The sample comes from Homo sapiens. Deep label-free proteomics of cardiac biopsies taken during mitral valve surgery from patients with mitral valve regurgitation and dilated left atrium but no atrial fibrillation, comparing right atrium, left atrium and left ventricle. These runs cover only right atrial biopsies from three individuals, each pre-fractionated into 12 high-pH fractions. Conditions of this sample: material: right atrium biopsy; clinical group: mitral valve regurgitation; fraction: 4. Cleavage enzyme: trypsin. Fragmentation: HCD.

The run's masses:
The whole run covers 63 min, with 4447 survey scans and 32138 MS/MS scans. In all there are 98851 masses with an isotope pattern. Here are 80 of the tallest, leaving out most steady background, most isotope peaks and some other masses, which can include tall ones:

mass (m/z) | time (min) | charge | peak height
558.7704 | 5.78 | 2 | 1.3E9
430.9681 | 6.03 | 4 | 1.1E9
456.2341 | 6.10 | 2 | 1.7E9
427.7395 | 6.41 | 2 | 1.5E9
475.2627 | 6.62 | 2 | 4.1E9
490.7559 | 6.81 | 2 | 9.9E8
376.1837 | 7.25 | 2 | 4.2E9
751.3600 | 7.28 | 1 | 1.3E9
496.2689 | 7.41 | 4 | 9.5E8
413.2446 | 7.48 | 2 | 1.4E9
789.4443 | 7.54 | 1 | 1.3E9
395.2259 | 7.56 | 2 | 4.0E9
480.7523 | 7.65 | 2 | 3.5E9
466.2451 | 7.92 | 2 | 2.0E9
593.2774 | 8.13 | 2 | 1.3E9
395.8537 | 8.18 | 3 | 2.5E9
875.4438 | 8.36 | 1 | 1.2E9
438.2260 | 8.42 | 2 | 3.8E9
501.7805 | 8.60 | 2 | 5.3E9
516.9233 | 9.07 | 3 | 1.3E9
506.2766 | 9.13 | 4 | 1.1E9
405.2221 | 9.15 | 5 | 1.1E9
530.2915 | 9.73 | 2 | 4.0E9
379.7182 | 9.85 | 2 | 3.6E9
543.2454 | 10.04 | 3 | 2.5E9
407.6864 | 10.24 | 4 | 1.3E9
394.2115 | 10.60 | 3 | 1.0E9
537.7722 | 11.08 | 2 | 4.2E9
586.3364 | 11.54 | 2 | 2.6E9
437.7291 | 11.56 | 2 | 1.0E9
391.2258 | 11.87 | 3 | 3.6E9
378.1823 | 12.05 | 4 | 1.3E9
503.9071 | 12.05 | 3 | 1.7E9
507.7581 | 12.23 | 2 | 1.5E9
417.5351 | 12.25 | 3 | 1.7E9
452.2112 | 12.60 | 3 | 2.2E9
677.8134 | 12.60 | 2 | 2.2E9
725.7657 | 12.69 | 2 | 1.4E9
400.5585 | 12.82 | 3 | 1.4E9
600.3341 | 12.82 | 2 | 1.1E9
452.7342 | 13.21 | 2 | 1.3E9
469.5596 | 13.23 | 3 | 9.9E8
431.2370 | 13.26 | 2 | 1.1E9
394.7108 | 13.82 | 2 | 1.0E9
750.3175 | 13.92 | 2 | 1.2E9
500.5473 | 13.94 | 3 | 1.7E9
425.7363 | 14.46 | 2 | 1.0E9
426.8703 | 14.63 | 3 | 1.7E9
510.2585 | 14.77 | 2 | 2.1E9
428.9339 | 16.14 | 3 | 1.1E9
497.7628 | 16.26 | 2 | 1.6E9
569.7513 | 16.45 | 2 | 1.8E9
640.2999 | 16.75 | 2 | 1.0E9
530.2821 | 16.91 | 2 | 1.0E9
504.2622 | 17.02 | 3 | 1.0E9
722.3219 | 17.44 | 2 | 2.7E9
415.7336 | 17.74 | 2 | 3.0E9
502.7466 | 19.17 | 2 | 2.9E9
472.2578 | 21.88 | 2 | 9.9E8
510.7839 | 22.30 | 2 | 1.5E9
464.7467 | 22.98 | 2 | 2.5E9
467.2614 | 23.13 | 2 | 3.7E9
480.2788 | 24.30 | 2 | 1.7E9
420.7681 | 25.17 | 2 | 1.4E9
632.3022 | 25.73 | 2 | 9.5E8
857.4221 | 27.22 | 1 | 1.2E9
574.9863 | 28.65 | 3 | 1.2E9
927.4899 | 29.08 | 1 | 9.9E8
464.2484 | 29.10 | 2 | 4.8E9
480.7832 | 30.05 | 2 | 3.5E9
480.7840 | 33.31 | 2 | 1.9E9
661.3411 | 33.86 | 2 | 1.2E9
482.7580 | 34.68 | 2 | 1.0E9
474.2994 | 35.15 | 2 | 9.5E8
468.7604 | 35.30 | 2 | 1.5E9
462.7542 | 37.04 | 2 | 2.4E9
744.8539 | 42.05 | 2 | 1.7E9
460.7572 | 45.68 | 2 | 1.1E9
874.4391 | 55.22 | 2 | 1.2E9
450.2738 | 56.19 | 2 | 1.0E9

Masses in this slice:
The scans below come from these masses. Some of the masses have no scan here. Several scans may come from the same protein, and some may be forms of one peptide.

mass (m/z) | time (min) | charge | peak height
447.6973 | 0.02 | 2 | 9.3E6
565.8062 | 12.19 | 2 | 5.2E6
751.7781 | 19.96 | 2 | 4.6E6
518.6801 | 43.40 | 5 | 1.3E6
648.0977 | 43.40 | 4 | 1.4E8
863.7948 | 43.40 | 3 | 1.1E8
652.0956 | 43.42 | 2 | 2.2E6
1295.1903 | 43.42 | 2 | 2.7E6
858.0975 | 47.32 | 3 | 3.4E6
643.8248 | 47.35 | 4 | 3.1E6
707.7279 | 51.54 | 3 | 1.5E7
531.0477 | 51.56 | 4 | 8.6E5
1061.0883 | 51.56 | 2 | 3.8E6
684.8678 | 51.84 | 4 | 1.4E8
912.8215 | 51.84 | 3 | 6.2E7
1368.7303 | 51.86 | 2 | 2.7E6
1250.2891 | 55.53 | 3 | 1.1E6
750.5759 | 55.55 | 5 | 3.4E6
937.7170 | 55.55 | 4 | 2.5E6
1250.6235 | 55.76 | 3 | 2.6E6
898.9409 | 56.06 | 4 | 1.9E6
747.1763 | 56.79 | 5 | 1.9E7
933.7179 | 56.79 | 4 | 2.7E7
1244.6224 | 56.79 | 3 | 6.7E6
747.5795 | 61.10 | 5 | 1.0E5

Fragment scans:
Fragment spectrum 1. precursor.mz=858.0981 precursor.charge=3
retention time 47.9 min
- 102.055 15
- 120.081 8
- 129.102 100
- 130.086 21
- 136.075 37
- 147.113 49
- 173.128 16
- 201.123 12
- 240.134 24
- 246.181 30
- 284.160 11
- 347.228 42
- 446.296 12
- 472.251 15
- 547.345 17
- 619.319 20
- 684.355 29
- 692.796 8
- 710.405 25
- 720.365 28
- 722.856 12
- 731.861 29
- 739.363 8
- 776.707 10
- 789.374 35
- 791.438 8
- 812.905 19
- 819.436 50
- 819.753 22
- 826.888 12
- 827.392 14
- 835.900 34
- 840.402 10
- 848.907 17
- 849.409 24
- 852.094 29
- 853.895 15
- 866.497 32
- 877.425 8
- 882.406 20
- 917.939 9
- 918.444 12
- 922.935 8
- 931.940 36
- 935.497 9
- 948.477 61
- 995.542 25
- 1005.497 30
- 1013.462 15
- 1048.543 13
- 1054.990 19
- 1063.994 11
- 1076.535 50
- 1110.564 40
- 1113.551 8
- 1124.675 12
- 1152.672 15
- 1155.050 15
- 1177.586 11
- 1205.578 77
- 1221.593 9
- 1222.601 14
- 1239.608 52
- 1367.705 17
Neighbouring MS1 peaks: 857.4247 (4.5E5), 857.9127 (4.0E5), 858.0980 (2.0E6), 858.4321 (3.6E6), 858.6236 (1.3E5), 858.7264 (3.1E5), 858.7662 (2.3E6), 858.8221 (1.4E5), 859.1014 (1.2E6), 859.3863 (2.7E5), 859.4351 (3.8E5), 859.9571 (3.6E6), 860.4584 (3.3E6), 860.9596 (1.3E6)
Putative IDs:
1) DRSIFTVEGAEKEDEGVYTVTVK: 0.99
Protein: Myosin-binding protein C, cardiac-type (MYBPC3, Q14896)
What each peak is: 147.113 (y1+); 246.181 (y2+); 347.228 (y3+); 446.296 (y4+); 547.345 (y5+); 710.405 (y6+); 866.497 (y8+); 995.542 (y9+); 1110.564 (y10+); 1239.608 (y11+); 1367.705 (y12+); 684.355 (y12++); 812.905 (y15++); 877.425 (y16++); 819.753 (y22+++); 472.251 (b4+); 619.319 (b5+); 720.365 (b6+); 819.436 (b7+); 948.477 (b8+); 1005.497 (b9+); 1076.535 (b10+); 1205.578 (b11+); 731.861 (b13++); 789.374 (b14++); 853.895 (b15++); 882.406 (b16++); 931.940 (b17++); 1063.994 (b19++); 129.102 (y1-H2O+); 130.086 (y1-NH3+); 1221.593 (y11-H2O+); 918.444 (y17-NH3++); 722.856 (b13-H2O++); 922.935 (b17-H2O++); 1054.990 (b19-H2O++); 1155.050 (b21-H2O++); 791.438 (a7+); 1048.543 (a10+); 1177.586 (a11+); 852.094 (precursor-H2O+++); 173.128 (int(SI-CO)); 201.123 (int(SI)); 102.055 (E immonium); 120.081 (F immonium); 136.075 (Y immonium)

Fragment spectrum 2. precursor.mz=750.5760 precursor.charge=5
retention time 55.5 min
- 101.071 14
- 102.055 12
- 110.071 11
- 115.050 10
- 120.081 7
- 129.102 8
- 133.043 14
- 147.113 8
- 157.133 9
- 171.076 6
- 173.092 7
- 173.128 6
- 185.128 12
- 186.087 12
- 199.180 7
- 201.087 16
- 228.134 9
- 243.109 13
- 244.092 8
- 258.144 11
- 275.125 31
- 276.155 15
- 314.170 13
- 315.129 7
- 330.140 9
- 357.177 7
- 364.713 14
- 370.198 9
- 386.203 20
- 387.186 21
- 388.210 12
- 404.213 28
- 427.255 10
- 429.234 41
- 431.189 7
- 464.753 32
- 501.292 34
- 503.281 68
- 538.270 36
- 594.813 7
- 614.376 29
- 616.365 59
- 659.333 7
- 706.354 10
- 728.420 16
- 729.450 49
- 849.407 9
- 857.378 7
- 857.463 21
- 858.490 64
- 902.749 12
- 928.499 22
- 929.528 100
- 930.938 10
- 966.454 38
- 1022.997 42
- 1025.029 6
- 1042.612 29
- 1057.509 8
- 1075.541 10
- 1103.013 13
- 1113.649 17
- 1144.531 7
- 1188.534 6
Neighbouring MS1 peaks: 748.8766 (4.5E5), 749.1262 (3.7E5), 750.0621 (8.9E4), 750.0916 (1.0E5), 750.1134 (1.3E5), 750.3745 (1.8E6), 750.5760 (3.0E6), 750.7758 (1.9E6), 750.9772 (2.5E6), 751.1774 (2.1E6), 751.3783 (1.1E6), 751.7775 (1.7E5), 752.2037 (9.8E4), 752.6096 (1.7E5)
Putative IDs:
1) HHLIINEAM[Oxidation]LEDAGHYALC[Carbamidomethyl]TSGGQALAELIVQEK picked at isotope +1: 0.99
Protein: Myosin-binding protein C, cardiac-type (MYBPC3, Q14896)
What each peak is: 147.113 (y1+); 276.155 (y2+); 404.213 (y3+); 503.281 (y4+); 616.365 (y5+); 729.450 (y6+); 858.490 (y7+); 929.528 (y8+); 1042.612 (y9+); 1113.649 (y10+); 275.125 (b2+); 388.210 (b3+); 501.292 (b4+); 614.376 (b5+); 728.420 (b6+); 364.713 (b6++); 857.463 (b7+); 429.234 (b7++); 928.499 (b8+); 464.753 (b8++); 1075.541 (b9+); 538.270 (b9++); 594.813 (b10++); 659.333 (b11++); 849.407 (b15++); 930.938 (b16++); 966.454 (b17++); 1022.997 (b18++); 1103.013 (b19++); 902.749 (b25+++); 129.102 (y1-H2O+); 258.144 (y2-H2O+); 386.203 (y3-H2O+); 387.186 (y3-NH3+); 370.198 (b3-H2O+); 1144.531 (b20-H2O++); 1188.534 (b21-NH3++); 115.050 (int(GG)); 157.133 (int(AL-CO)); 173.092 (int(EA-CO)); 185.128 (int(AL)); 186.087 (int(GQ)); 201.087 (int(EA)); 228.134 (int(IN)); 243.109 (int(GGQ)); 244.092 (int(NE)); 314.170 (int(LAE)); 315.129 (int(NEA)); 330.140 (int(SGGQ)); 357.177 (int(INE)); 427.255 (int(LAEL)); 101.071 (Q immonium); 102.055 (E immonium); 110.071 (H immonium); 133.043 (C(cam) immonium)

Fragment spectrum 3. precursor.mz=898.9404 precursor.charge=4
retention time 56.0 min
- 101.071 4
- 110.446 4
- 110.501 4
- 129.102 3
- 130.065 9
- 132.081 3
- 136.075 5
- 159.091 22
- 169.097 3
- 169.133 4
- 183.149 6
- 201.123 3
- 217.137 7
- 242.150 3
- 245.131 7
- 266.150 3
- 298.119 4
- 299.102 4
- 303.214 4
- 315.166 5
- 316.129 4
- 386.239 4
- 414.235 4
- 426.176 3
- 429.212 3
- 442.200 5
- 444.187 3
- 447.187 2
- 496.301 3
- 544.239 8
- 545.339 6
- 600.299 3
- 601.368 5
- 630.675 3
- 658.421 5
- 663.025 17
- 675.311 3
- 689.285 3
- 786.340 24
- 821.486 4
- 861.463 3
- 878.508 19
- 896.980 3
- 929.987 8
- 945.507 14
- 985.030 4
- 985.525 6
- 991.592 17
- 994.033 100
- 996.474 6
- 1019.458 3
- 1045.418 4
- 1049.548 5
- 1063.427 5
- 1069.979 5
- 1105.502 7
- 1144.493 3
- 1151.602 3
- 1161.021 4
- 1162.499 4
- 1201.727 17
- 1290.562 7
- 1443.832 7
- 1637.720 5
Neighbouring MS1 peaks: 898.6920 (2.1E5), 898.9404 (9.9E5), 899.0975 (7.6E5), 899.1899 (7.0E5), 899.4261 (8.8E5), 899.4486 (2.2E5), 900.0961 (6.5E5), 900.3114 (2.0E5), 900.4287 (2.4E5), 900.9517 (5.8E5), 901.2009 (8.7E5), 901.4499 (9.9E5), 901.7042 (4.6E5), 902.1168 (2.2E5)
Putative IDs:
1) ISNVGEDSC[Carbamidomethyl]TVQWEPPAYDGGQPILGYILERK picked at isotope +1: 0.99
Protein: Myosin-binding protein C, cardiac-type (MYBPC3, Q14896)
What each peak is: 303.214 (y2+); 545.339 (y4+); 658.421 (y5+); 821.486 (y6+); 878.508 (y7+); 991.592 (y8+); 496.301 (y8++); 1201.727 (y10+); 601.368 (y10++); 1443.832 (y13+); 861.463 (y15++); 896.980 (y16++); 945.507 (y17++); 630.675 (y17+++); 994.033 (y18++); 663.025 (y18+++); 1151.602 (y20++); 201.123 (b2+); 315.166 (b3+); 414.235 (b4+); 600.299 (b6+); 1063.427 (b10+); 1162.499 (b11+); 1290.562 (b12+); 129.102 (y1-H2O+); 985.030 (y18-H2O++); 985.525 (y18-NH3++); 1049.548 (y19-H2O++); 1045.418 (b10-H2O+); 1144.493 (b11-H2O+); 386.239 (a4+); 169.097 (int(PA)); 266.150 (int(PPA)); 298.119 (int(WE-H2O)); 316.129 (int(WE)); 426.176 (int(QWE-H2O)); 429.212 (int(PPAY)); 444.187 (int(QWE)); 447.187 (int(PAYD)); 544.239 (int(PPAYD)); 101.071 (Q immonium); 136.075 (Y immonium); 159.091 (W immonium)

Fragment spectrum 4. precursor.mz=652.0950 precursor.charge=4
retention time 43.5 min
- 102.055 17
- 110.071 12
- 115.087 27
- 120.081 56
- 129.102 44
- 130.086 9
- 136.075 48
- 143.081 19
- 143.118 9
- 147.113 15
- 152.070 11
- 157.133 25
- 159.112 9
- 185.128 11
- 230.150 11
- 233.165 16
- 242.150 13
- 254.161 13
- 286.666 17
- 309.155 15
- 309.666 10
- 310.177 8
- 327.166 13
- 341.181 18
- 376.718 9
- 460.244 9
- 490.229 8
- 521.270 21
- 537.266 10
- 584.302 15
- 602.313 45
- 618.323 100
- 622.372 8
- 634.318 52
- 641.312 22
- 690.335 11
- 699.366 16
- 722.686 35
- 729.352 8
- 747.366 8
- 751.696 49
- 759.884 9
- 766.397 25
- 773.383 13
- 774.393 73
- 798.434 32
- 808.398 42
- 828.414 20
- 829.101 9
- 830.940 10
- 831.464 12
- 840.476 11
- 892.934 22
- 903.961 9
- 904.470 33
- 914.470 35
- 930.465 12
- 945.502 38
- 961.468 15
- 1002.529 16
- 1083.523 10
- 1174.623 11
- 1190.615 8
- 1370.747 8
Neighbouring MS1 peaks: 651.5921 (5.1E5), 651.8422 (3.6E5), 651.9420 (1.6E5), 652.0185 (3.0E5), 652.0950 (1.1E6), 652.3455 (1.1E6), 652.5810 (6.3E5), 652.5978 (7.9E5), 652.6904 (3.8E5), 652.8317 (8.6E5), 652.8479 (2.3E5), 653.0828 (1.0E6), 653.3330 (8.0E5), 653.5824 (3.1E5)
Putative IDs: unknown

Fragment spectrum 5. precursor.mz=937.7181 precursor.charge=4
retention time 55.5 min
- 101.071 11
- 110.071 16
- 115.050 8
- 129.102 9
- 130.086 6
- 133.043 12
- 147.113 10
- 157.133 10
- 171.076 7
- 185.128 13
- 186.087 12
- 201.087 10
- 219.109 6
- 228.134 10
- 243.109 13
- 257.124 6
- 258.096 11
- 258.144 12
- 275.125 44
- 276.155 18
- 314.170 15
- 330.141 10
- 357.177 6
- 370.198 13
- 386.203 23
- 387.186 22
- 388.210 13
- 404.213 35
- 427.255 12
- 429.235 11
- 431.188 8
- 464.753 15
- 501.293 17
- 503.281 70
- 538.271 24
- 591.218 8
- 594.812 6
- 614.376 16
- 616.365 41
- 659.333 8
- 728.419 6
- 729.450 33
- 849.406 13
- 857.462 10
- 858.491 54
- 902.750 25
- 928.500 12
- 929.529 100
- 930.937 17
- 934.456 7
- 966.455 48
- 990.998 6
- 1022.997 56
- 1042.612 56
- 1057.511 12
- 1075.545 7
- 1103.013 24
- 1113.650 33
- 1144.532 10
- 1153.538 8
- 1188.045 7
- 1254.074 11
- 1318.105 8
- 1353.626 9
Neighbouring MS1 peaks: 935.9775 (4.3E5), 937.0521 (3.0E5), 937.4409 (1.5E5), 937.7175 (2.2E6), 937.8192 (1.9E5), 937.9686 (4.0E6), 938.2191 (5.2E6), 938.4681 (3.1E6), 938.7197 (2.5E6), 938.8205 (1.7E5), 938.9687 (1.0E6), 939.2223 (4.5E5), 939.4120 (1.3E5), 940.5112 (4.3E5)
Putative IDs:
1) HHLIINEAM[Oxidation]LEDAGHYALC[Carbamidomethyl]TSGGQALAELIVQEK: 0.99
Protein: Myosin-binding protein C, cardiac-type (MYBPC3, Q14896)
What each peak is: 147.113 (y1+); 276.155 (y2+); 404.213 (y3+); 503.281 (y4+); 616.365 (y5+); 729.450 (y6+); 858.491 (y7+); 929.529 (y8+); 1042.612 (y9+); 1113.650 (y10+); 275.125 (b2+); 388.210 (b3+); 501.293 (b4+); 614.376 (b5+); 728.419 (b6+); 857.462 (b7+); 429.235 (b7++); 928.500 (b8+); 464.753 (b8++); 538.271 (b9++); 594.812 (b10++); 659.333 (b11++); 849.406 (b15++); 930.937 (b16++); 966.455 (b17++); 1022.997 (b18++); 1103.013 (b19++); 1153.538 (b20++); 1254.074 (b23++); 1318.105 (b24++); 1353.626 (b25++); 902.750 (b25+++); 129.102 (y1-H2O+); 130.086 (y1-NH3+); 258.144 (y2-H2O+); 386.203 (y3-H2O+); 387.186 (y3-NH3+); 370.198 (b3-H2O+); 1144.532 (b20-H2O++); 1188.045 (b21-H2O++); 115.050 (int(GG)); 157.133 (int(AL-CO)); 185.128 (int(AL)); 186.087 (int(GQ)); 201.087 (int(EA)); 228.134 (int(IN)); 243.109 (int(GGQ)); 257.124 (int(GQA)); 314.170 (int(LAE)); 330.141 (int(SGGQ)); 357.177 (int(INE)); 427.255 (int(LAEL)); 101.071 (Q immonium); 110.071 (H immonium); 133.043 (C(cam) immonium)

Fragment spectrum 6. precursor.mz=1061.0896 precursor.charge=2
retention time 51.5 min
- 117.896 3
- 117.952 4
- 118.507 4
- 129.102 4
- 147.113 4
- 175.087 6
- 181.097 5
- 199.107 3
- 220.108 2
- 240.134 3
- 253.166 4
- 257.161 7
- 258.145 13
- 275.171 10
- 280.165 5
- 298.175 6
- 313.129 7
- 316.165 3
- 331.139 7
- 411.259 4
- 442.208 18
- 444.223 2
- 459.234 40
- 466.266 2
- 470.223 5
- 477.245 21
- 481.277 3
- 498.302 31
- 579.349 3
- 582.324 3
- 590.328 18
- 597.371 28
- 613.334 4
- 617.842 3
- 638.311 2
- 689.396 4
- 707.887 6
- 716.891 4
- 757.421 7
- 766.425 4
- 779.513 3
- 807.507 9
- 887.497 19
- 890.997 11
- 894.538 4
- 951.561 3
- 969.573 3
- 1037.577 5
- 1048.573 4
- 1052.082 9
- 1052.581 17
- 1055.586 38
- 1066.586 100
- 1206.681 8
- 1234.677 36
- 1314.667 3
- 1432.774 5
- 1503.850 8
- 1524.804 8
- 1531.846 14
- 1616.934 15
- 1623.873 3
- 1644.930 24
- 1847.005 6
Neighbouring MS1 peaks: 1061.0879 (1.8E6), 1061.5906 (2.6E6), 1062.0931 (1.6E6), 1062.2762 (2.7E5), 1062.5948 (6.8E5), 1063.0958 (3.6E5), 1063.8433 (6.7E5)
Putative IDs:
1) LRLDVPISGDPAPTVIW[Oxidation]QK: 0.90
Protein: Myosin-binding protein C, cardiac-type (MYBPC3, Q14896)
What each peak is: 147.113 (y1+); 275.171 (y2+); 477.245 (y3+); 590.328 (y4+); 689.396 (y5+); 887.497 (y7+); 1055.586 (y9+); 1314.667 (y12+); 1524.804 (y14+); 1623.873 (y15+); 498.302 (b4+); 597.371 (b5+); 807.507 (b7+); 894.538 (b8+); 951.561 (b9+); 1066.586 (b10+); 582.324 (b11++); 1234.677 (b12+); 617.842 (b12++); 1432.774 (b14+); 716.891 (b14++); 1531.846 (b15+); 766.425 (b15++); 1644.930 (b16+); 1847.005 (b17+); 129.102 (y1-H2O+); 257.161 (y2-H2O+); 258.145 (y2-NH3+); 459.234 (y3-H2O+); 1037.577 (y9-H2O+); 253.166 (b2-NH3+); 481.277 (b4-NH3+); 1048.573 (b10-H2O+); 707.887 (b14-H2O++); 757.421 (b15-H2O++); 779.513 (a7+); 1206.681 (a12+); 1503.850 (a15+); 1616.934 (a16+); 1052.082 (precursor-H2O++); 1052.581 (precursor-NH3++); 181.097 (int(PT-H2O)); 199.107 (int(PT)); 280.165 (int(PIS-H2O)); 298.175 (int(PIS)); 316.165 (int(IW[Oxidation])); 331.139 (int(W[Oxidation]Q)); 411.259 (int(PTVI)); 444.223 (int(IW[Oxidation]Q)); 466.266 (int(PAPTV)); 470.223 (int(PISGD)); 579.349 (int(PAPTVI)); 613.334 (int(PTVIW[Oxidation]))

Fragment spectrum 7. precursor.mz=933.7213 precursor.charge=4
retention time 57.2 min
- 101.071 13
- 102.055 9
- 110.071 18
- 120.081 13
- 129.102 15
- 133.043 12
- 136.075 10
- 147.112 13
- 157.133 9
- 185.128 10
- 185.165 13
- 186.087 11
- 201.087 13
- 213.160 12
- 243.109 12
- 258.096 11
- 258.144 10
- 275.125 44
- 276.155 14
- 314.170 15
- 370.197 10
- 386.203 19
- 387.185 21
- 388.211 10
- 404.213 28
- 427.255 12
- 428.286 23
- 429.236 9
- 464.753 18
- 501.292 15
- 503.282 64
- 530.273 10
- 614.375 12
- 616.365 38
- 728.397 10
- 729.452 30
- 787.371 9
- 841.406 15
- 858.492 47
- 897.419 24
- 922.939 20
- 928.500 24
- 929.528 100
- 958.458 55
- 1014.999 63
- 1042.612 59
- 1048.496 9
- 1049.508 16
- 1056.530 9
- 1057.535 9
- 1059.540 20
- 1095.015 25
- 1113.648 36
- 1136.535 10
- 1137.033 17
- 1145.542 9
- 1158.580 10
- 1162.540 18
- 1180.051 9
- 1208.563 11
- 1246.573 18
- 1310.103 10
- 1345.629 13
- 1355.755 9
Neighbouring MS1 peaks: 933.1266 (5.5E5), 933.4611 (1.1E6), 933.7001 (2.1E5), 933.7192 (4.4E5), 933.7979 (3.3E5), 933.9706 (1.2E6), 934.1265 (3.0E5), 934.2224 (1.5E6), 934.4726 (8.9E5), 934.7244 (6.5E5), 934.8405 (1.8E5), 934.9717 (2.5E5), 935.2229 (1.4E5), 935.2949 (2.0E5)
Compared with scan 5, the neutral mass is about 15.99 Da lighter. Shared peaks include that scan's y3+, y4+, y5+, y6+, y7+, y8+, y9+ and y10+. Moved by the same mass, divided by the ion's charge: scan 5's b9++ to 530.273, b15++ to 841.406, b16++ to 922.939, b17++ to 958.458, b18++ to 1014.999.
Putative IDs:
1) HHLIINEAMLEDAGHYALC[Carbamidomethyl]TSGGQALAELIVQEK: 0.99
Protein: Myosin-binding protein C, cardiac-type (MYBPC3, Q14896)
What each peak is: 147.112 (y1+); 276.155 (y2+); 404.213 (y3+); 503.282 (y4+); 616.365 (y5+); 729.452 (y6+); 858.492 (y7+); 929.528 (y8+); 1042.612 (y9+); 1113.648 (y10+); 1355.755 (y13+); 1158.580 (y22++); 275.125 (b2+); 388.211 (b3+); 501.292 (b4+); 614.375 (b5+); 429.236 (b7++); 928.500 (b8+); 464.753 (b8++); 1059.540 (b9+); 530.273 (b9++); 841.406 (b15++); 922.939 (b16++); 958.458 (b17++); 1014.999 (b18++); 1095.015 (b19++); 1145.542 (b20++); 1310.103 (b24++); 1345.629 (b25++); 897.419 (b25+++); 129.102 (y1-H2O+); 258.144 (y2-H2O+); 386.203 (y3-H2O+); 387.185 (y3-NH3+); 370.197 (b3-H2O+); 1136.535 (b20-H2O++); 1137.033 (b20-NH3++); 1180.051 (b21-H2O++); 1208.563 (b22-H2O++); 157.133 (int(AL-CO)); 185.128 (int(AL)); 185.165 (int(IV-CO)); 186.087 (int(GQ)); 201.087 (int(EA)); 213.160 (int(IV)); 243.109 (int(GGQ)); 314.170 (int(LAE)); 427.255 (int(LAEL)); 101.071 (Q immonium); 102.055 (E immonium); 110.071 (H immonium); 133.043 (C(cam) immonium); 136.075 (Y immonium)

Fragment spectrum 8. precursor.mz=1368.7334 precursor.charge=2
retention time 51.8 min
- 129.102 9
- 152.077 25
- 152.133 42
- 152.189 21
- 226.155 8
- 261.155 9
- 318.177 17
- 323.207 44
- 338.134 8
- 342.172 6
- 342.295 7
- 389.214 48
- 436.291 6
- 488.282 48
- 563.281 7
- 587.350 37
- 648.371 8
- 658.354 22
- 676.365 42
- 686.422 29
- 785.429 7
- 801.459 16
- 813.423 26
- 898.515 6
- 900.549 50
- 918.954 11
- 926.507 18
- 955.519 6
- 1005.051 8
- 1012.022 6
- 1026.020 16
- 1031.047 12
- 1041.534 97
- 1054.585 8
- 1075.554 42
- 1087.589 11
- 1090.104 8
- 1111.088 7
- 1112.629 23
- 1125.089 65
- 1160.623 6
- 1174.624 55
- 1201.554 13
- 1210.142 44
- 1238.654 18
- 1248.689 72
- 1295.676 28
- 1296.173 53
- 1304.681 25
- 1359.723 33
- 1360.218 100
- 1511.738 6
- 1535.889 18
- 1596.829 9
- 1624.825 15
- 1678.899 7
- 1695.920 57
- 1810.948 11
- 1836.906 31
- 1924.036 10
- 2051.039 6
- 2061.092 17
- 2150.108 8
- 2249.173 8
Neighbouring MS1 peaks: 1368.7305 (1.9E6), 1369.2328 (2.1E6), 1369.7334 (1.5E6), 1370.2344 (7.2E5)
Putative IDs:
1) [Gln->pyro-Glu]-QEPPKIHLDC[Carbamidomethyl]PGRIPDTIVVVAGNK: 0.99
Protein: Myosin-binding protein C, cardiac-type (MYBPC3, Q14896)
What each peak is: 261.155 (y2+); 318.177 (y3+); 389.214 (y4+); 488.282 (y5+); 587.350 (y6+); 686.422 (y7+); 900.549 (y9+); 1112.629 (y11+); 1535.889 (y15+); 1695.920 (y16+); 1810.948 (y17+); 1924.036 (y18+); 2061.092 (y19+); 1031.047 (y19++); 1087.589 (y20++); 1248.689 (y23++); 338.134 (b3+); 563.281 (b5+); 676.365 (b6+); 813.423 (b7+); 926.507 (b8+); 1041.534 (b9+); 1201.554 (b10+); 1511.738 (b13+); 1624.825 (b14+); 1836.906 (b16+); 918.954 (b16++); 2051.039 (b18+); 1026.020 (b18++); 2150.108 (b19+); 1075.554 (b19++); 2249.173 (b20+); 1125.089 (b20++); 1174.624 (b21++); 1210.142 (b22++); 1238.654 (b23++); 1295.676 (b24++); 129.102 (y1-H2O+); 1678.899 (y16-NH3+); 658.354 (b6-H2O+); 648.371 (a6+); 785.429 (a7+); 898.515 (a8+); 1596.829 (a14+); 1359.723 (precursor-H2O++); 1360.218 (precursor-NH3++); 226.155 (int(PK)); 323.207 (int(PPK)); 436.291 (int(PPKI)); 1296.173 (b24++ 13C)

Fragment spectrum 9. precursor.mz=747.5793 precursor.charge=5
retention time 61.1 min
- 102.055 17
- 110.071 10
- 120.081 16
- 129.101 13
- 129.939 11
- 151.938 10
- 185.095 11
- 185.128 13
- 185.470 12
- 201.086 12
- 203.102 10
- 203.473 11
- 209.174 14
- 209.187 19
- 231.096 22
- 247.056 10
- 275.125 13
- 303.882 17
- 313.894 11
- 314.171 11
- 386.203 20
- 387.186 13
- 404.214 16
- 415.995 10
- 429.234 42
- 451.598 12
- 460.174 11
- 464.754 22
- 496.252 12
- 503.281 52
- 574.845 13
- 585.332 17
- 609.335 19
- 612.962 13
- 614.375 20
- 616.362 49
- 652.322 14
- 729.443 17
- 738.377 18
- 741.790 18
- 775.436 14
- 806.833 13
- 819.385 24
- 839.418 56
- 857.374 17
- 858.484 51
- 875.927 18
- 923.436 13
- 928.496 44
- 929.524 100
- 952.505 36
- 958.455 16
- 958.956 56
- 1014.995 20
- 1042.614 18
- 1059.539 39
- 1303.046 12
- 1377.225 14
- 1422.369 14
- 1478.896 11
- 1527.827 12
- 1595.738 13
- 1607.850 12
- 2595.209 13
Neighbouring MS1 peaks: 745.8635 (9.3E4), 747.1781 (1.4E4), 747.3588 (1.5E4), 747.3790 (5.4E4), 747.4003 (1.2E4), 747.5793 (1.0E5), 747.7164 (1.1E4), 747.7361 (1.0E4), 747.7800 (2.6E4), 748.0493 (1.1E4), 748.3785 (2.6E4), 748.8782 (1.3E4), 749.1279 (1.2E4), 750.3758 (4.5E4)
Putative IDs:
1) HHLIINEAMLEDAGHYALC[Carbamidomethyl]TSGGQALAELIVQEK picked at isotope +2: 0.90
Protein: Myosin-binding protein C, cardiac-type (MYBPC3, Q14896)
What each peak is: 404.214 (y3+); 503.281 (y4+); 616.362 (y5+); 729.443 (y6+); 858.484 (y7+); 929.524 (y8+); 1042.614 (y9+); 275.125 (b2+); 614.375 (b5+); 429.234 (b7++); 928.496 (b8+); 464.754 (b8++); 1059.539 (b9+); 958.455 (b17++); 1014.995 (b18++); 129.101 (y1-H2O+); 386.203 (y3-H2O+); 387.186 (y3-NH3+); 185.128 (int(AL)); 201.086 (int(EA)); 314.171 (int(LAE)); 102.055 (E immonium); 110.071 (H immonium); 958.956 (b17++ 13C)

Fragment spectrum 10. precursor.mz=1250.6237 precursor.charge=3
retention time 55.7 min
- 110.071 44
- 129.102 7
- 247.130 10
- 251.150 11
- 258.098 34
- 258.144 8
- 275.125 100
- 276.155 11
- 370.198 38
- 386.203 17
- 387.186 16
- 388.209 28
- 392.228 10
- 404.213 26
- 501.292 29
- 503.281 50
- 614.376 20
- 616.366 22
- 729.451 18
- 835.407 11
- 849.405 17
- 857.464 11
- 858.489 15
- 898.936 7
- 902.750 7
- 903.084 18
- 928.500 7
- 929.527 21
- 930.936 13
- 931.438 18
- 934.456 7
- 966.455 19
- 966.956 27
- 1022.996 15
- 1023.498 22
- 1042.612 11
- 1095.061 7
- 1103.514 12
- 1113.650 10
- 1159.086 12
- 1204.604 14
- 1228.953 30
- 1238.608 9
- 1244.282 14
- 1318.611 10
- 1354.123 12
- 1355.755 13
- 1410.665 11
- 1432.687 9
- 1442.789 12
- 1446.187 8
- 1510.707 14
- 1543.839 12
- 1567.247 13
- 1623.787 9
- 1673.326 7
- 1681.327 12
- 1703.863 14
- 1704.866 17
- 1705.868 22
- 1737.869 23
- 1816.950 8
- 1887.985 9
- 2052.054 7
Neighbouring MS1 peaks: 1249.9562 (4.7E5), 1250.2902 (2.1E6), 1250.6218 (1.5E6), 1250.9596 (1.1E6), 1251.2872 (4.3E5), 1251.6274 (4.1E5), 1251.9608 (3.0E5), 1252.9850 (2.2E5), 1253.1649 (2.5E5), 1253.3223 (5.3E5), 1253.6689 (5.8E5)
Putative IDs:
1) HHLIINEAM[Oxidation]LEDAGHYALC[Carbamidomethyl]TSGGQALAELIVQEK picked at isotope +2: 0.99
Protein: Myosin-binding protein C, cardiac-type (MYBPC3, Q14896)
What each peak is: 276.155 (y2+); 404.213 (y3+); 503.281 (y4+); 616.366 (y5+); 729.451 (y6+); 858.489 (y7+); 929.527 (y8+); 1042.612 (y9+); 1113.650 (y10+); 1355.755 (y13+); 1442.789 (y14+); 1543.839 (y15+); 1703.863 (y16+); 1816.950 (y17+); 1887.985 (y18+); 1446.187 (y27++); 1510.707 (y28++); 275.125 (b2+); 388.209 (b3+); 501.292 (b4+); 251.150 (b4++); 614.376 (b5+); 857.464 (b7+); 928.500 (b8+); 1432.687 (b12+); 849.405 (b15++); 930.936 (b16++); 966.455 (b17++); 1022.996 (b18++); 129.102 (y1-H2O+); 258.144 (y2-H2O+); 386.203 (y3-H2O+); 387.186 (y3-NH3+); 370.198 (b3-H2O+); 247.130 (a2+); 1244.282 (precursor-NH3+++); 110.071 (H immonium); 931.438 (b16++ 13C); 966.956 (b17++ 13C); 1023.498 (b18++ 13C); 1704.866 (y16+ 13C); 1705.868 (y16+ 13C2)

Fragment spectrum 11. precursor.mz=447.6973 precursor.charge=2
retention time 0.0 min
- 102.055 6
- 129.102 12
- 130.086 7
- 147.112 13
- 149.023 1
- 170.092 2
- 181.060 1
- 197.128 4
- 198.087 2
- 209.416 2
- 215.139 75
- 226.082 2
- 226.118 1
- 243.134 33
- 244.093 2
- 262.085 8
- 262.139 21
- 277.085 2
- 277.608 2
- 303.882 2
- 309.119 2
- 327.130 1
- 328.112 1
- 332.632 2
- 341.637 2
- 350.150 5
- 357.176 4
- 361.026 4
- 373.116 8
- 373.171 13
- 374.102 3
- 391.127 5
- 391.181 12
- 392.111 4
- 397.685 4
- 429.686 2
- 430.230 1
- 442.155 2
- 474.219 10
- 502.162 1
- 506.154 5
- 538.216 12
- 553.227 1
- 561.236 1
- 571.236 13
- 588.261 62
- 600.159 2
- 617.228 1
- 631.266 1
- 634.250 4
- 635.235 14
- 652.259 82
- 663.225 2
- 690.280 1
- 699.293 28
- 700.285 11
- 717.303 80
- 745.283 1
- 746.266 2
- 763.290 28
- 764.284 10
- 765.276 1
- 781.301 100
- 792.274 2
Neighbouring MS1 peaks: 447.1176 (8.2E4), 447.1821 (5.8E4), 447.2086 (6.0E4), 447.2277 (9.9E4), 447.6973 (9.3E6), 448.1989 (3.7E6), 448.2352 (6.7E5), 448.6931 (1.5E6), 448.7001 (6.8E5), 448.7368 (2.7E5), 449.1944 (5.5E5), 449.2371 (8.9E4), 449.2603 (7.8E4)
Putative IDs:
1) IENM[Oxidation]EDK: 0.99
Protein: Myosin-binding protein C, cardiac-type (MYBPC3, Q14896)
What each peak is: 147.112 (y1+); 262.139 (y2+); 391.181 (y3+); 538.216 (y4+); 652.259 (y5+); 781.301 (y6+); 243.134 (b2+); 357.176 (b3+); 129.102 (y1-H2O+); 130.086 (y1-NH3+); 373.171 (y3-H2O+); 474.219 (y4-CH4SO+); 588.261 (y5-CH4SO+); 634.250 (y5-H2O+); 635.235 (y5-NH3+); 717.303 (y6-CH4SO+); 763.290 (y6-H2O+); 215.139 (a2+); 226.082 (int(EN-H2O)); 244.093 (int(EN)); 262.085 (int(NM[Oxidation])); 277.085 (int(M[Oxidation]E)); 373.116 (int(ENM[Oxidation]-H2O)); 374.102 (int(M[Oxidation]ED-H2O)); 391.127 (int(ENM[Oxidation])); 392.111 (int(M[Oxidation]ED)); 506.154 (int(NM[Oxidation]ED)); 102.055 (E immonium)

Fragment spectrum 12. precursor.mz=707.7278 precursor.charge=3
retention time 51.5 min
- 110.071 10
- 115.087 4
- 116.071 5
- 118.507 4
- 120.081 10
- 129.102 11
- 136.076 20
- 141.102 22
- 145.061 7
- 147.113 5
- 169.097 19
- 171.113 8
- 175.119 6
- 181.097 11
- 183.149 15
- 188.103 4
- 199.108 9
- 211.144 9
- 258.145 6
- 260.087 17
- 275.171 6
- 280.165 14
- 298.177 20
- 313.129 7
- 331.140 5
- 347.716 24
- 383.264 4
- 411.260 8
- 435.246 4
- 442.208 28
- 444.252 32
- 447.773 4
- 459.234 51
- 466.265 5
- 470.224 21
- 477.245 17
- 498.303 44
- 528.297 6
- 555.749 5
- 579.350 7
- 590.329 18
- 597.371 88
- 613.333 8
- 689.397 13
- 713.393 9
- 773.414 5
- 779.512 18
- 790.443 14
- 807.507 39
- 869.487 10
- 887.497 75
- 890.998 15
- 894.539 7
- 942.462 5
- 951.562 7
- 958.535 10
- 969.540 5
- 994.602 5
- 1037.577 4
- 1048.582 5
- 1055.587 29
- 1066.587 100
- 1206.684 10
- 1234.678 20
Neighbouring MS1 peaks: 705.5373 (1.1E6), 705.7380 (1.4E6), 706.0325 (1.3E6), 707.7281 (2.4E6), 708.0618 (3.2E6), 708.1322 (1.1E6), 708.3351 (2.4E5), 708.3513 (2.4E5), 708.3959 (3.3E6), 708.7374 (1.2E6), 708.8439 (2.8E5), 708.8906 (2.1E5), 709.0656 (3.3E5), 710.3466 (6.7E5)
The same neutral mass as scan 6, at another charge and at about the same time. The peaks in common include scan 6's b12+, y1+, y2+, y3+, y4+, y5+, y7+ and y9+.
Putative IDs:
1) LRLDVPISGDPAPTVIW[Oxidation]QK: 0.90
Protein: Myosin-binding protein C, cardiac-type (MYBPC3, Q14896)
What each peak is: 147.113 (y1+); 275.171 (y2+); 477.245 (y3+); 590.329 (y4+); 689.397 (y5+); 790.443 (y6+); 887.497 (y7+); 444.252 (y7++); 958.535 (y8+); 1055.587 (y9+); 528.297 (y9++); 498.303 (b4+); 597.371 (b5+); 347.716 (b6++); 807.507 (b7+); 894.539 (b8+); 447.773 (b8++); 951.562 (b9+); 1066.587 (b10+); 1234.678 (b12+); 129.102 (y1-H2O+); 258.145 (y2-NH3+); 459.234 (y3-H2O+); 773.414 (y6-NH3+); 869.487 (y7-H2O+); 435.246 (y7-H2O++); 1037.577 (y9-H2O+); 1048.582 (b10-H2O+); 779.512 (a7+); 1206.684 (a12+); 141.102 (int(PA-CO)); 145.061 (int(SG)); 169.097 (int(PA)); 171.113 (int(PT-CO)); 181.097 (int(PT-H2O)); 183.149 (int(PI-CO)); 199.108 (int(PT)); 211.144 (int(PI)); 260.087 (int(SGD)); 280.165 (int(PIS-H2O)); 298.177 (int(PIS)); 331.140 (int(W[Oxidation]Q)); 411.260 (int(PTVI)); 466.265 (int(PAPTV)); 470.224 (int(PISGD)); 579.350 (int(PAPTVI)); 613.333 (int(PTVIW[Oxidation]))

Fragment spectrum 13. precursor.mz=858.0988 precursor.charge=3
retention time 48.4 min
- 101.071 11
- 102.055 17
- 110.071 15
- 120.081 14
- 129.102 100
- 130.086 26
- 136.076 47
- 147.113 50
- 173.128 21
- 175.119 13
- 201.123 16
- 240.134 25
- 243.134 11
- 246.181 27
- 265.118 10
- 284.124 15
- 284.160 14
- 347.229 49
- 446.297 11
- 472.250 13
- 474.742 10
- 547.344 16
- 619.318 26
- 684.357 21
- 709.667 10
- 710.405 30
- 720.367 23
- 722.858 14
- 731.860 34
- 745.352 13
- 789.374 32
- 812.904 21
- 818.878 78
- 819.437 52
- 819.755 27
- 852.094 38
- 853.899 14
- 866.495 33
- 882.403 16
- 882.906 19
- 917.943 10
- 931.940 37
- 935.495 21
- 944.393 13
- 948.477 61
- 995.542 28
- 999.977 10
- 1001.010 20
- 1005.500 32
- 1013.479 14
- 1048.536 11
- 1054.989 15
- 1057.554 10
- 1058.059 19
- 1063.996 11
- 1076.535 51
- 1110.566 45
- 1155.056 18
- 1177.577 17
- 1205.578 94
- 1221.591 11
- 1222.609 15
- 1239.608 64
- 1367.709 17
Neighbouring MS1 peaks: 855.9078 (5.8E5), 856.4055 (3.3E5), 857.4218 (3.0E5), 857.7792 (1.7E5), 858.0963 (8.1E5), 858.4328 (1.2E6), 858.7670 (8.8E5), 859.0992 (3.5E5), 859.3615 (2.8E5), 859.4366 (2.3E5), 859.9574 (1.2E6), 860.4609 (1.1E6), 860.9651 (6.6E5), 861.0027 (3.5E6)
Same precursor as scan 1. Recurring here: that scan's y8+, y9+, y10+, y11+, y12+, y12++, y15++ and y22+++.
Putative IDs:
1) DRSIFTVEGAEKEDEGVYTVTVK: 0.99
Protein: Myosin-binding protein C, cardiac-type (MYBPC3, Q14896)
What each peak is: 147.113 (y1+); 246.181 (y2+); 347.229 (y3+); 446.297 (y4+); 547.344 (y5+); 710.405 (y6+); 866.495 (y8+); 995.542 (y9+); 1110.566 (y10+); 1239.608 (y11+); 1367.709 (y12+); 684.357 (y12++); 812.904 (y15++); 819.755 (y22+++); 472.250 (b4+); 619.318 (b5+); 720.367 (b6+); 819.437 (b7+); 948.477 (b8+); 474.742 (b8++); 1005.500 (b9+); 1076.535 (b10+); 1205.578 (b11+); 731.860 (b13++); 789.374 (b14++); 853.899 (b15++); 882.403 (b16++); 931.940 (b17++); 1013.479 (b18++); 1063.996 (b19++); 129.102 (y1-H2O+); 130.086 (y1-NH3+); 1221.591 (y11-H2O+); 722.858 (b13-H2O++); 1054.989 (b19-H2O++); 1155.056 (b21-H2O++); 1048.536 (a10+); 1177.577 (a11+); 852.094 (precursor-H2O+++); 173.128 (int(SI-CO)); 201.123 (int(SI)); 265.118 (int(YT)); 102.055 (E immonium); 120.081 (F immonium); 136.076 (Y immonium); 882.906 (b16++ 13C)

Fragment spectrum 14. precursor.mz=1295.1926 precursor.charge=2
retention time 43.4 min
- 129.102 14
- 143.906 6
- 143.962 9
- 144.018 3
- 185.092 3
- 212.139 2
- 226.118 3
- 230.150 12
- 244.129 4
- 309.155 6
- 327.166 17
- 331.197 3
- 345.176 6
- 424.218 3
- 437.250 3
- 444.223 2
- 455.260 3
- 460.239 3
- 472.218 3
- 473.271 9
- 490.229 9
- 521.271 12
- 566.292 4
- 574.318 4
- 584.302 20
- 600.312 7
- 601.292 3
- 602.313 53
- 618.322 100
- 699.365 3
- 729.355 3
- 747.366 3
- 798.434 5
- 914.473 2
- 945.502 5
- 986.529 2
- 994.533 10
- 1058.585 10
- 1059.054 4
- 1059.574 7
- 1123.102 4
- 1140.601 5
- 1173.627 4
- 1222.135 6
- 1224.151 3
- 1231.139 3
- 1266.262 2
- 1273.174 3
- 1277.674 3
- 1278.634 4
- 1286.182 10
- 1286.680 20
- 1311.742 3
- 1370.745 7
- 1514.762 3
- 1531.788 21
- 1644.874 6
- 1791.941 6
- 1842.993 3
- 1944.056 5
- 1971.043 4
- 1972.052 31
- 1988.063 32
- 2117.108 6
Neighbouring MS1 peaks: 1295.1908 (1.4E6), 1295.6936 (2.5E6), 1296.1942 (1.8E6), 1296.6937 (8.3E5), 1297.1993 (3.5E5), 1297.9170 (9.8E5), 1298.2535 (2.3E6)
Putative IDs:
1) AATTKEPVFIPRPGITYEPPNYK: 0.99
Protein: Myosin-binding protein C, cardiac-type (MYBPC3, Q14896)
What each peak is: 424.218 (y3+); 521.271 (y4+); 618.322 (y5+); 747.366 (y6+); 1278.634 (y11+); 1531.788 (y13+); 1644.874 (y14+); 1791.941 (y15+); 1988.063 (y17+); 994.533 (y17++); 2117.108 (y18+); 1059.054 (y18++); 1123.102 (y19++); 1173.627 (y20++); 1224.151 (y21++); 244.129 (b3+); 345.176 (b4+); 473.271 (b5+); 602.313 (b6+); 699.365 (b7+); 798.434 (b8+); 945.502 (b9+); 1058.585 (b10+); 1311.742 (b12+); 1842.993 (b17+); 1972.052 (b18+); 986.529 (b18++); 1140.601 (b21++); 1222.135 (b22++); 129.102 (y1-H2O+); 601.292 (y5-NH3+); 729.355 (y6-H2O+); 1514.762 (y13-NH3+); 1971.043 (y17-NH3+); 226.118 (b3-H2O+); 327.166 (b4-H2O+); 455.260 (b5-H2O+); 584.302 (b6-H2O+); 574.318 (a6+); 1944.056 (a18+); 1286.182 (precursor-H2O++); 1286.680 (precursor-NH3++); 212.139 (int(TK-H2O)); 230.150 (int(TK)); 309.155 (int(PPN)); 331.197 (int(TTK)); 460.239 (int(TTKE)); 472.218 (int(PPNY))

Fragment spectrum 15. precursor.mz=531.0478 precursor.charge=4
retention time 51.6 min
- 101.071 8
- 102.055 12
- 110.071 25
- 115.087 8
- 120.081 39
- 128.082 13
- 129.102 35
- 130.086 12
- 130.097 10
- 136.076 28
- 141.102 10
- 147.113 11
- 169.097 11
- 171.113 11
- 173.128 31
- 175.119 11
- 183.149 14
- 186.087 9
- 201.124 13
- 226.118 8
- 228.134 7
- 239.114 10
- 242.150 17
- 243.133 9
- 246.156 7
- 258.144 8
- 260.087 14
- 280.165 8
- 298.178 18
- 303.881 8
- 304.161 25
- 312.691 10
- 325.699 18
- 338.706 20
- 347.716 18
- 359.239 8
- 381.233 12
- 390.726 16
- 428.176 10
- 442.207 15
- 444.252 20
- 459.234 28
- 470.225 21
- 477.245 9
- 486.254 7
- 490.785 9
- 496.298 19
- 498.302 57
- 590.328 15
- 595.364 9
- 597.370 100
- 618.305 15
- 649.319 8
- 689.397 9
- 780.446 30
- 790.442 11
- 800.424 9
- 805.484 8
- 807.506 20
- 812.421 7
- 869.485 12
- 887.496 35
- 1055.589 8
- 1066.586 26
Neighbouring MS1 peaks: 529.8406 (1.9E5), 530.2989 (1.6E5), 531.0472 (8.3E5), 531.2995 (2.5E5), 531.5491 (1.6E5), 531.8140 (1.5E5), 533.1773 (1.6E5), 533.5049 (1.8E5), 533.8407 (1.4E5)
Same neutral mass as scan 12, at another charge and at about the same time. Recurring here: scan 12's y1+, y3+, y4+, y5+, y6+, y7+, y7++ and y9+.
Putative IDs:
1) LRLDVPISGDPAPTVIW[Oxidation]QK: 0.75
Protein: Myosin-binding protein C, cardiac-type (MYBPC3, Q14896), if the peptide is right
What each peak is: 147.113 (y1+); 477.245 (y3+); 590.328 (y4+); 689.397 (y5+); 790.442 (y6+); 887.496 (y7+); 444.252 (y7++); 1055.589 (y9+); 498.302 (b4+); 597.370 (b5+); 347.716 (b6++); 807.506 (b7+); 1066.586 (b10+); 129.102 (y1-H2O+); 130.086 (y1-NH3+); 258.144 (y2-NH3+); 459.234 (y3-H2O+); 869.485 (y7-H2O+); 649.319 (y12-NH3++); 338.706 (b6-H2O++); 260.087 (int(SGD)); 280.165 (int(PIS-H2O)); 298.178 (int(PIS)); 470.225 (int(PISGD)); 101.071 (Q immonium)

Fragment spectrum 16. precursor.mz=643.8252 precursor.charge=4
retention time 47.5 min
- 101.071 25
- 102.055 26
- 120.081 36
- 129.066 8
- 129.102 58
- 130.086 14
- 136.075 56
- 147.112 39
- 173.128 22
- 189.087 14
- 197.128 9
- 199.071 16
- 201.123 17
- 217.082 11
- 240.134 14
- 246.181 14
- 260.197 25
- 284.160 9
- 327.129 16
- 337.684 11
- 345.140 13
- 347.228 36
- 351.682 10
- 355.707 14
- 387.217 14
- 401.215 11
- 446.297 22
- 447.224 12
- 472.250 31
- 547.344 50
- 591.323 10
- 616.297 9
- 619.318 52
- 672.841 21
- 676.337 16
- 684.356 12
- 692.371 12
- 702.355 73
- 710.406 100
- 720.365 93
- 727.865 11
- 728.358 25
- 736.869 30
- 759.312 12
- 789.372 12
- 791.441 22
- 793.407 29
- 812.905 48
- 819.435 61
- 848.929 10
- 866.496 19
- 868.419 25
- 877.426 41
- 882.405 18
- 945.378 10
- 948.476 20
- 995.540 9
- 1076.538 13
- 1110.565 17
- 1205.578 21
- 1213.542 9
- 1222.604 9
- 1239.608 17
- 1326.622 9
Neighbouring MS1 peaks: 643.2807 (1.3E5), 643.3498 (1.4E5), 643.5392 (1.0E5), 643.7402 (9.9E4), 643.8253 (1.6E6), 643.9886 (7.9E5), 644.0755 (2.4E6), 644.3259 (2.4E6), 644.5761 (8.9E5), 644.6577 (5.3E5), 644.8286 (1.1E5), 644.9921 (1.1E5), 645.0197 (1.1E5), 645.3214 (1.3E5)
The same neutral mass as scan 1, at another charge and at about the same time. Recurring here: that scan's y6+, y8+, y9+, y10+, y11+, y12++, y15++ and y16++.
Putative IDs:
1) DRSIFTVEGAEKEDEGVYTVTVK: 0.99
Protein: Myosin-binding protein C, cardiac-type (MYBPC3, Q14896)
What each peak is: 147.112 (y1+); 246.181 (y2+); 347.228 (y3+); 446.297 (y4+); 547.344 (y5+); 710.406 (y6+); 355.707 (y6++); 866.496 (y8+); 995.540 (y9+); 1110.565 (y10+); 1239.608 (y11+); 684.356 (y12++); 812.905 (y15++); 877.426 (y16++); 472.250 (b4+); 619.318 (b5+); 720.365 (b6+); 819.435 (b7+); 948.476 (b8+); 1076.538 (b10+); 1205.578 (b11+); 789.372 (b14++); 882.405 (b16++); 129.102 (y1-H2O+); 130.086 (y1-NH3+); 868.419 (y16-H2O++); 702.355 (b6-H2O+); 351.682 (b6-H2O++); 401.215 (b7-H2O++); 591.323 (a5+); 692.371 (a6+); 791.441 (a7+); 101.071 (int(GA-CO)); 129.066 (int(GA)); 173.128 (int(SI-CO)); 201.123 (int(SI)); 102.055 (E immonium); 120.081 (F immonium); 136.075 (Y immonium)

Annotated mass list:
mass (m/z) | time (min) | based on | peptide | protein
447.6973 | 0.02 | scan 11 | IENM[Oxidation]EDK | MYBPC3
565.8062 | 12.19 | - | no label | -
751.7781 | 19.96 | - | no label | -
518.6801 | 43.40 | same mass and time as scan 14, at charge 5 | AATTKEPVFIPRPGITYEPPNYK | MYBPC3
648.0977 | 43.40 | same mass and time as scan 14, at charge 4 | AATTKEPVFIPRPGITYEPPNYK | MYBPC3
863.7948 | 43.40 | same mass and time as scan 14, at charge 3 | AATTKEPVFIPRPGITYEPPNYK | MYBPC3
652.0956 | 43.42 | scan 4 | no label | -
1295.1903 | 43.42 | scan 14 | AATTKEPVFIPRPGITYEPPNYK | MYBPC3
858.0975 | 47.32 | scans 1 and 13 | DRSIFTVEGAEKEDEGVYTVTVK | MYBPC3
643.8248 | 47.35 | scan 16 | DRSIFTVEGAEKEDEGVYTVTVK | MYBPC3
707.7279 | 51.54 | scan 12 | LRLDVPISGDPAPTVIW[Oxidation]QK | MYBPC3
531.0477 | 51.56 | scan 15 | LRLDVPISGDPAPTVIW[Oxidation]QK (uncertain) | MYBPC3, if the peptide is right
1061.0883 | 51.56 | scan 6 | LRLDVPISGDPAPTVIW[Oxidation]QK | MYBPC3
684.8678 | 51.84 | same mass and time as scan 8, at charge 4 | [Gln->pyro-Glu]-QEPPKIHLDC[Carbamidomethyl]PGRIPDTIVVVAGNK | MYBPC3
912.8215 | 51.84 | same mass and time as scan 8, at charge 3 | [Gln->pyro-Glu]-QEPPKIHLDC[Carbamidomethyl]PGRIPDTIVVVAGNK | MYBPC3
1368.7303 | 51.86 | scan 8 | [Gln->pyro-Glu]-QEPPKIHLDC[Carbamidomethyl]PGRIPDTIVVVAGNK | MYBPC3
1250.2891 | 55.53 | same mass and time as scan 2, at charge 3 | HHLIINEAM[Oxidation]LEDAGHYALC[Carbamidomethyl]TSGGQALAELIVQEK picked at isotope +1 | MYBPC3
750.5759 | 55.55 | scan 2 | HHLIINEAM[Oxidation]LEDAGHYALC[Carbamidomethyl]TSGGQALAELIVQEK picked at isotope +1 | MYBPC3
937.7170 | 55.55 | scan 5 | HHLIINEAM[Oxidation]LEDAGHYALC[Carbamidomethyl]TSGGQALAELIVQEK | MYBPC3
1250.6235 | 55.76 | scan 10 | HHLIINEAM[Oxidation]LEDAGHYALC[Carbamidomethyl]TSGGQALAELIVQEK picked at isotope +2 | MYBPC3
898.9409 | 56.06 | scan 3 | ISNVGEDSC[Carbamidomethyl]TVQWEPPAYDGGQPILGYILERK picked at isotope +1 | MYBPC3
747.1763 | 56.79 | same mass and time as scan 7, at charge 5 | HHLIINEAMLEDAGHYALC[Carbamidomethyl]TSGGQALAELIVQEK | MYBPC3
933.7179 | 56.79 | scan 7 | HHLIINEAMLEDAGHYALC[Carbamidomethyl]TSGGQALAELIVQEK | MYBPC3
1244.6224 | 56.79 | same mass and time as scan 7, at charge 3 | HHLIINEAMLEDAGHYALC[Carbamidomethyl]TSGGQALAELIVQEK | MYBPC3
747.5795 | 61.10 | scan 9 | HHLIINEAMLEDAGHYALC[Carbamidomethyl]TSGGQALAELIVQEK picked at isotope +2 | MYBPC3

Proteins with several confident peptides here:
- Scans 1, 2, 3, 5, 6, 7, 8, 9, 10, 11, 12, 13, 14 and 16: 7 peptides of Myosin-binding protein C, cardiac-type (MYBPC3, Q14896). These scans cover residues 510-543, 642-685, 732-754, 780-811, 1049-1055 and 1151-1173 of its 1274 residues. Scan 15 may belong here too.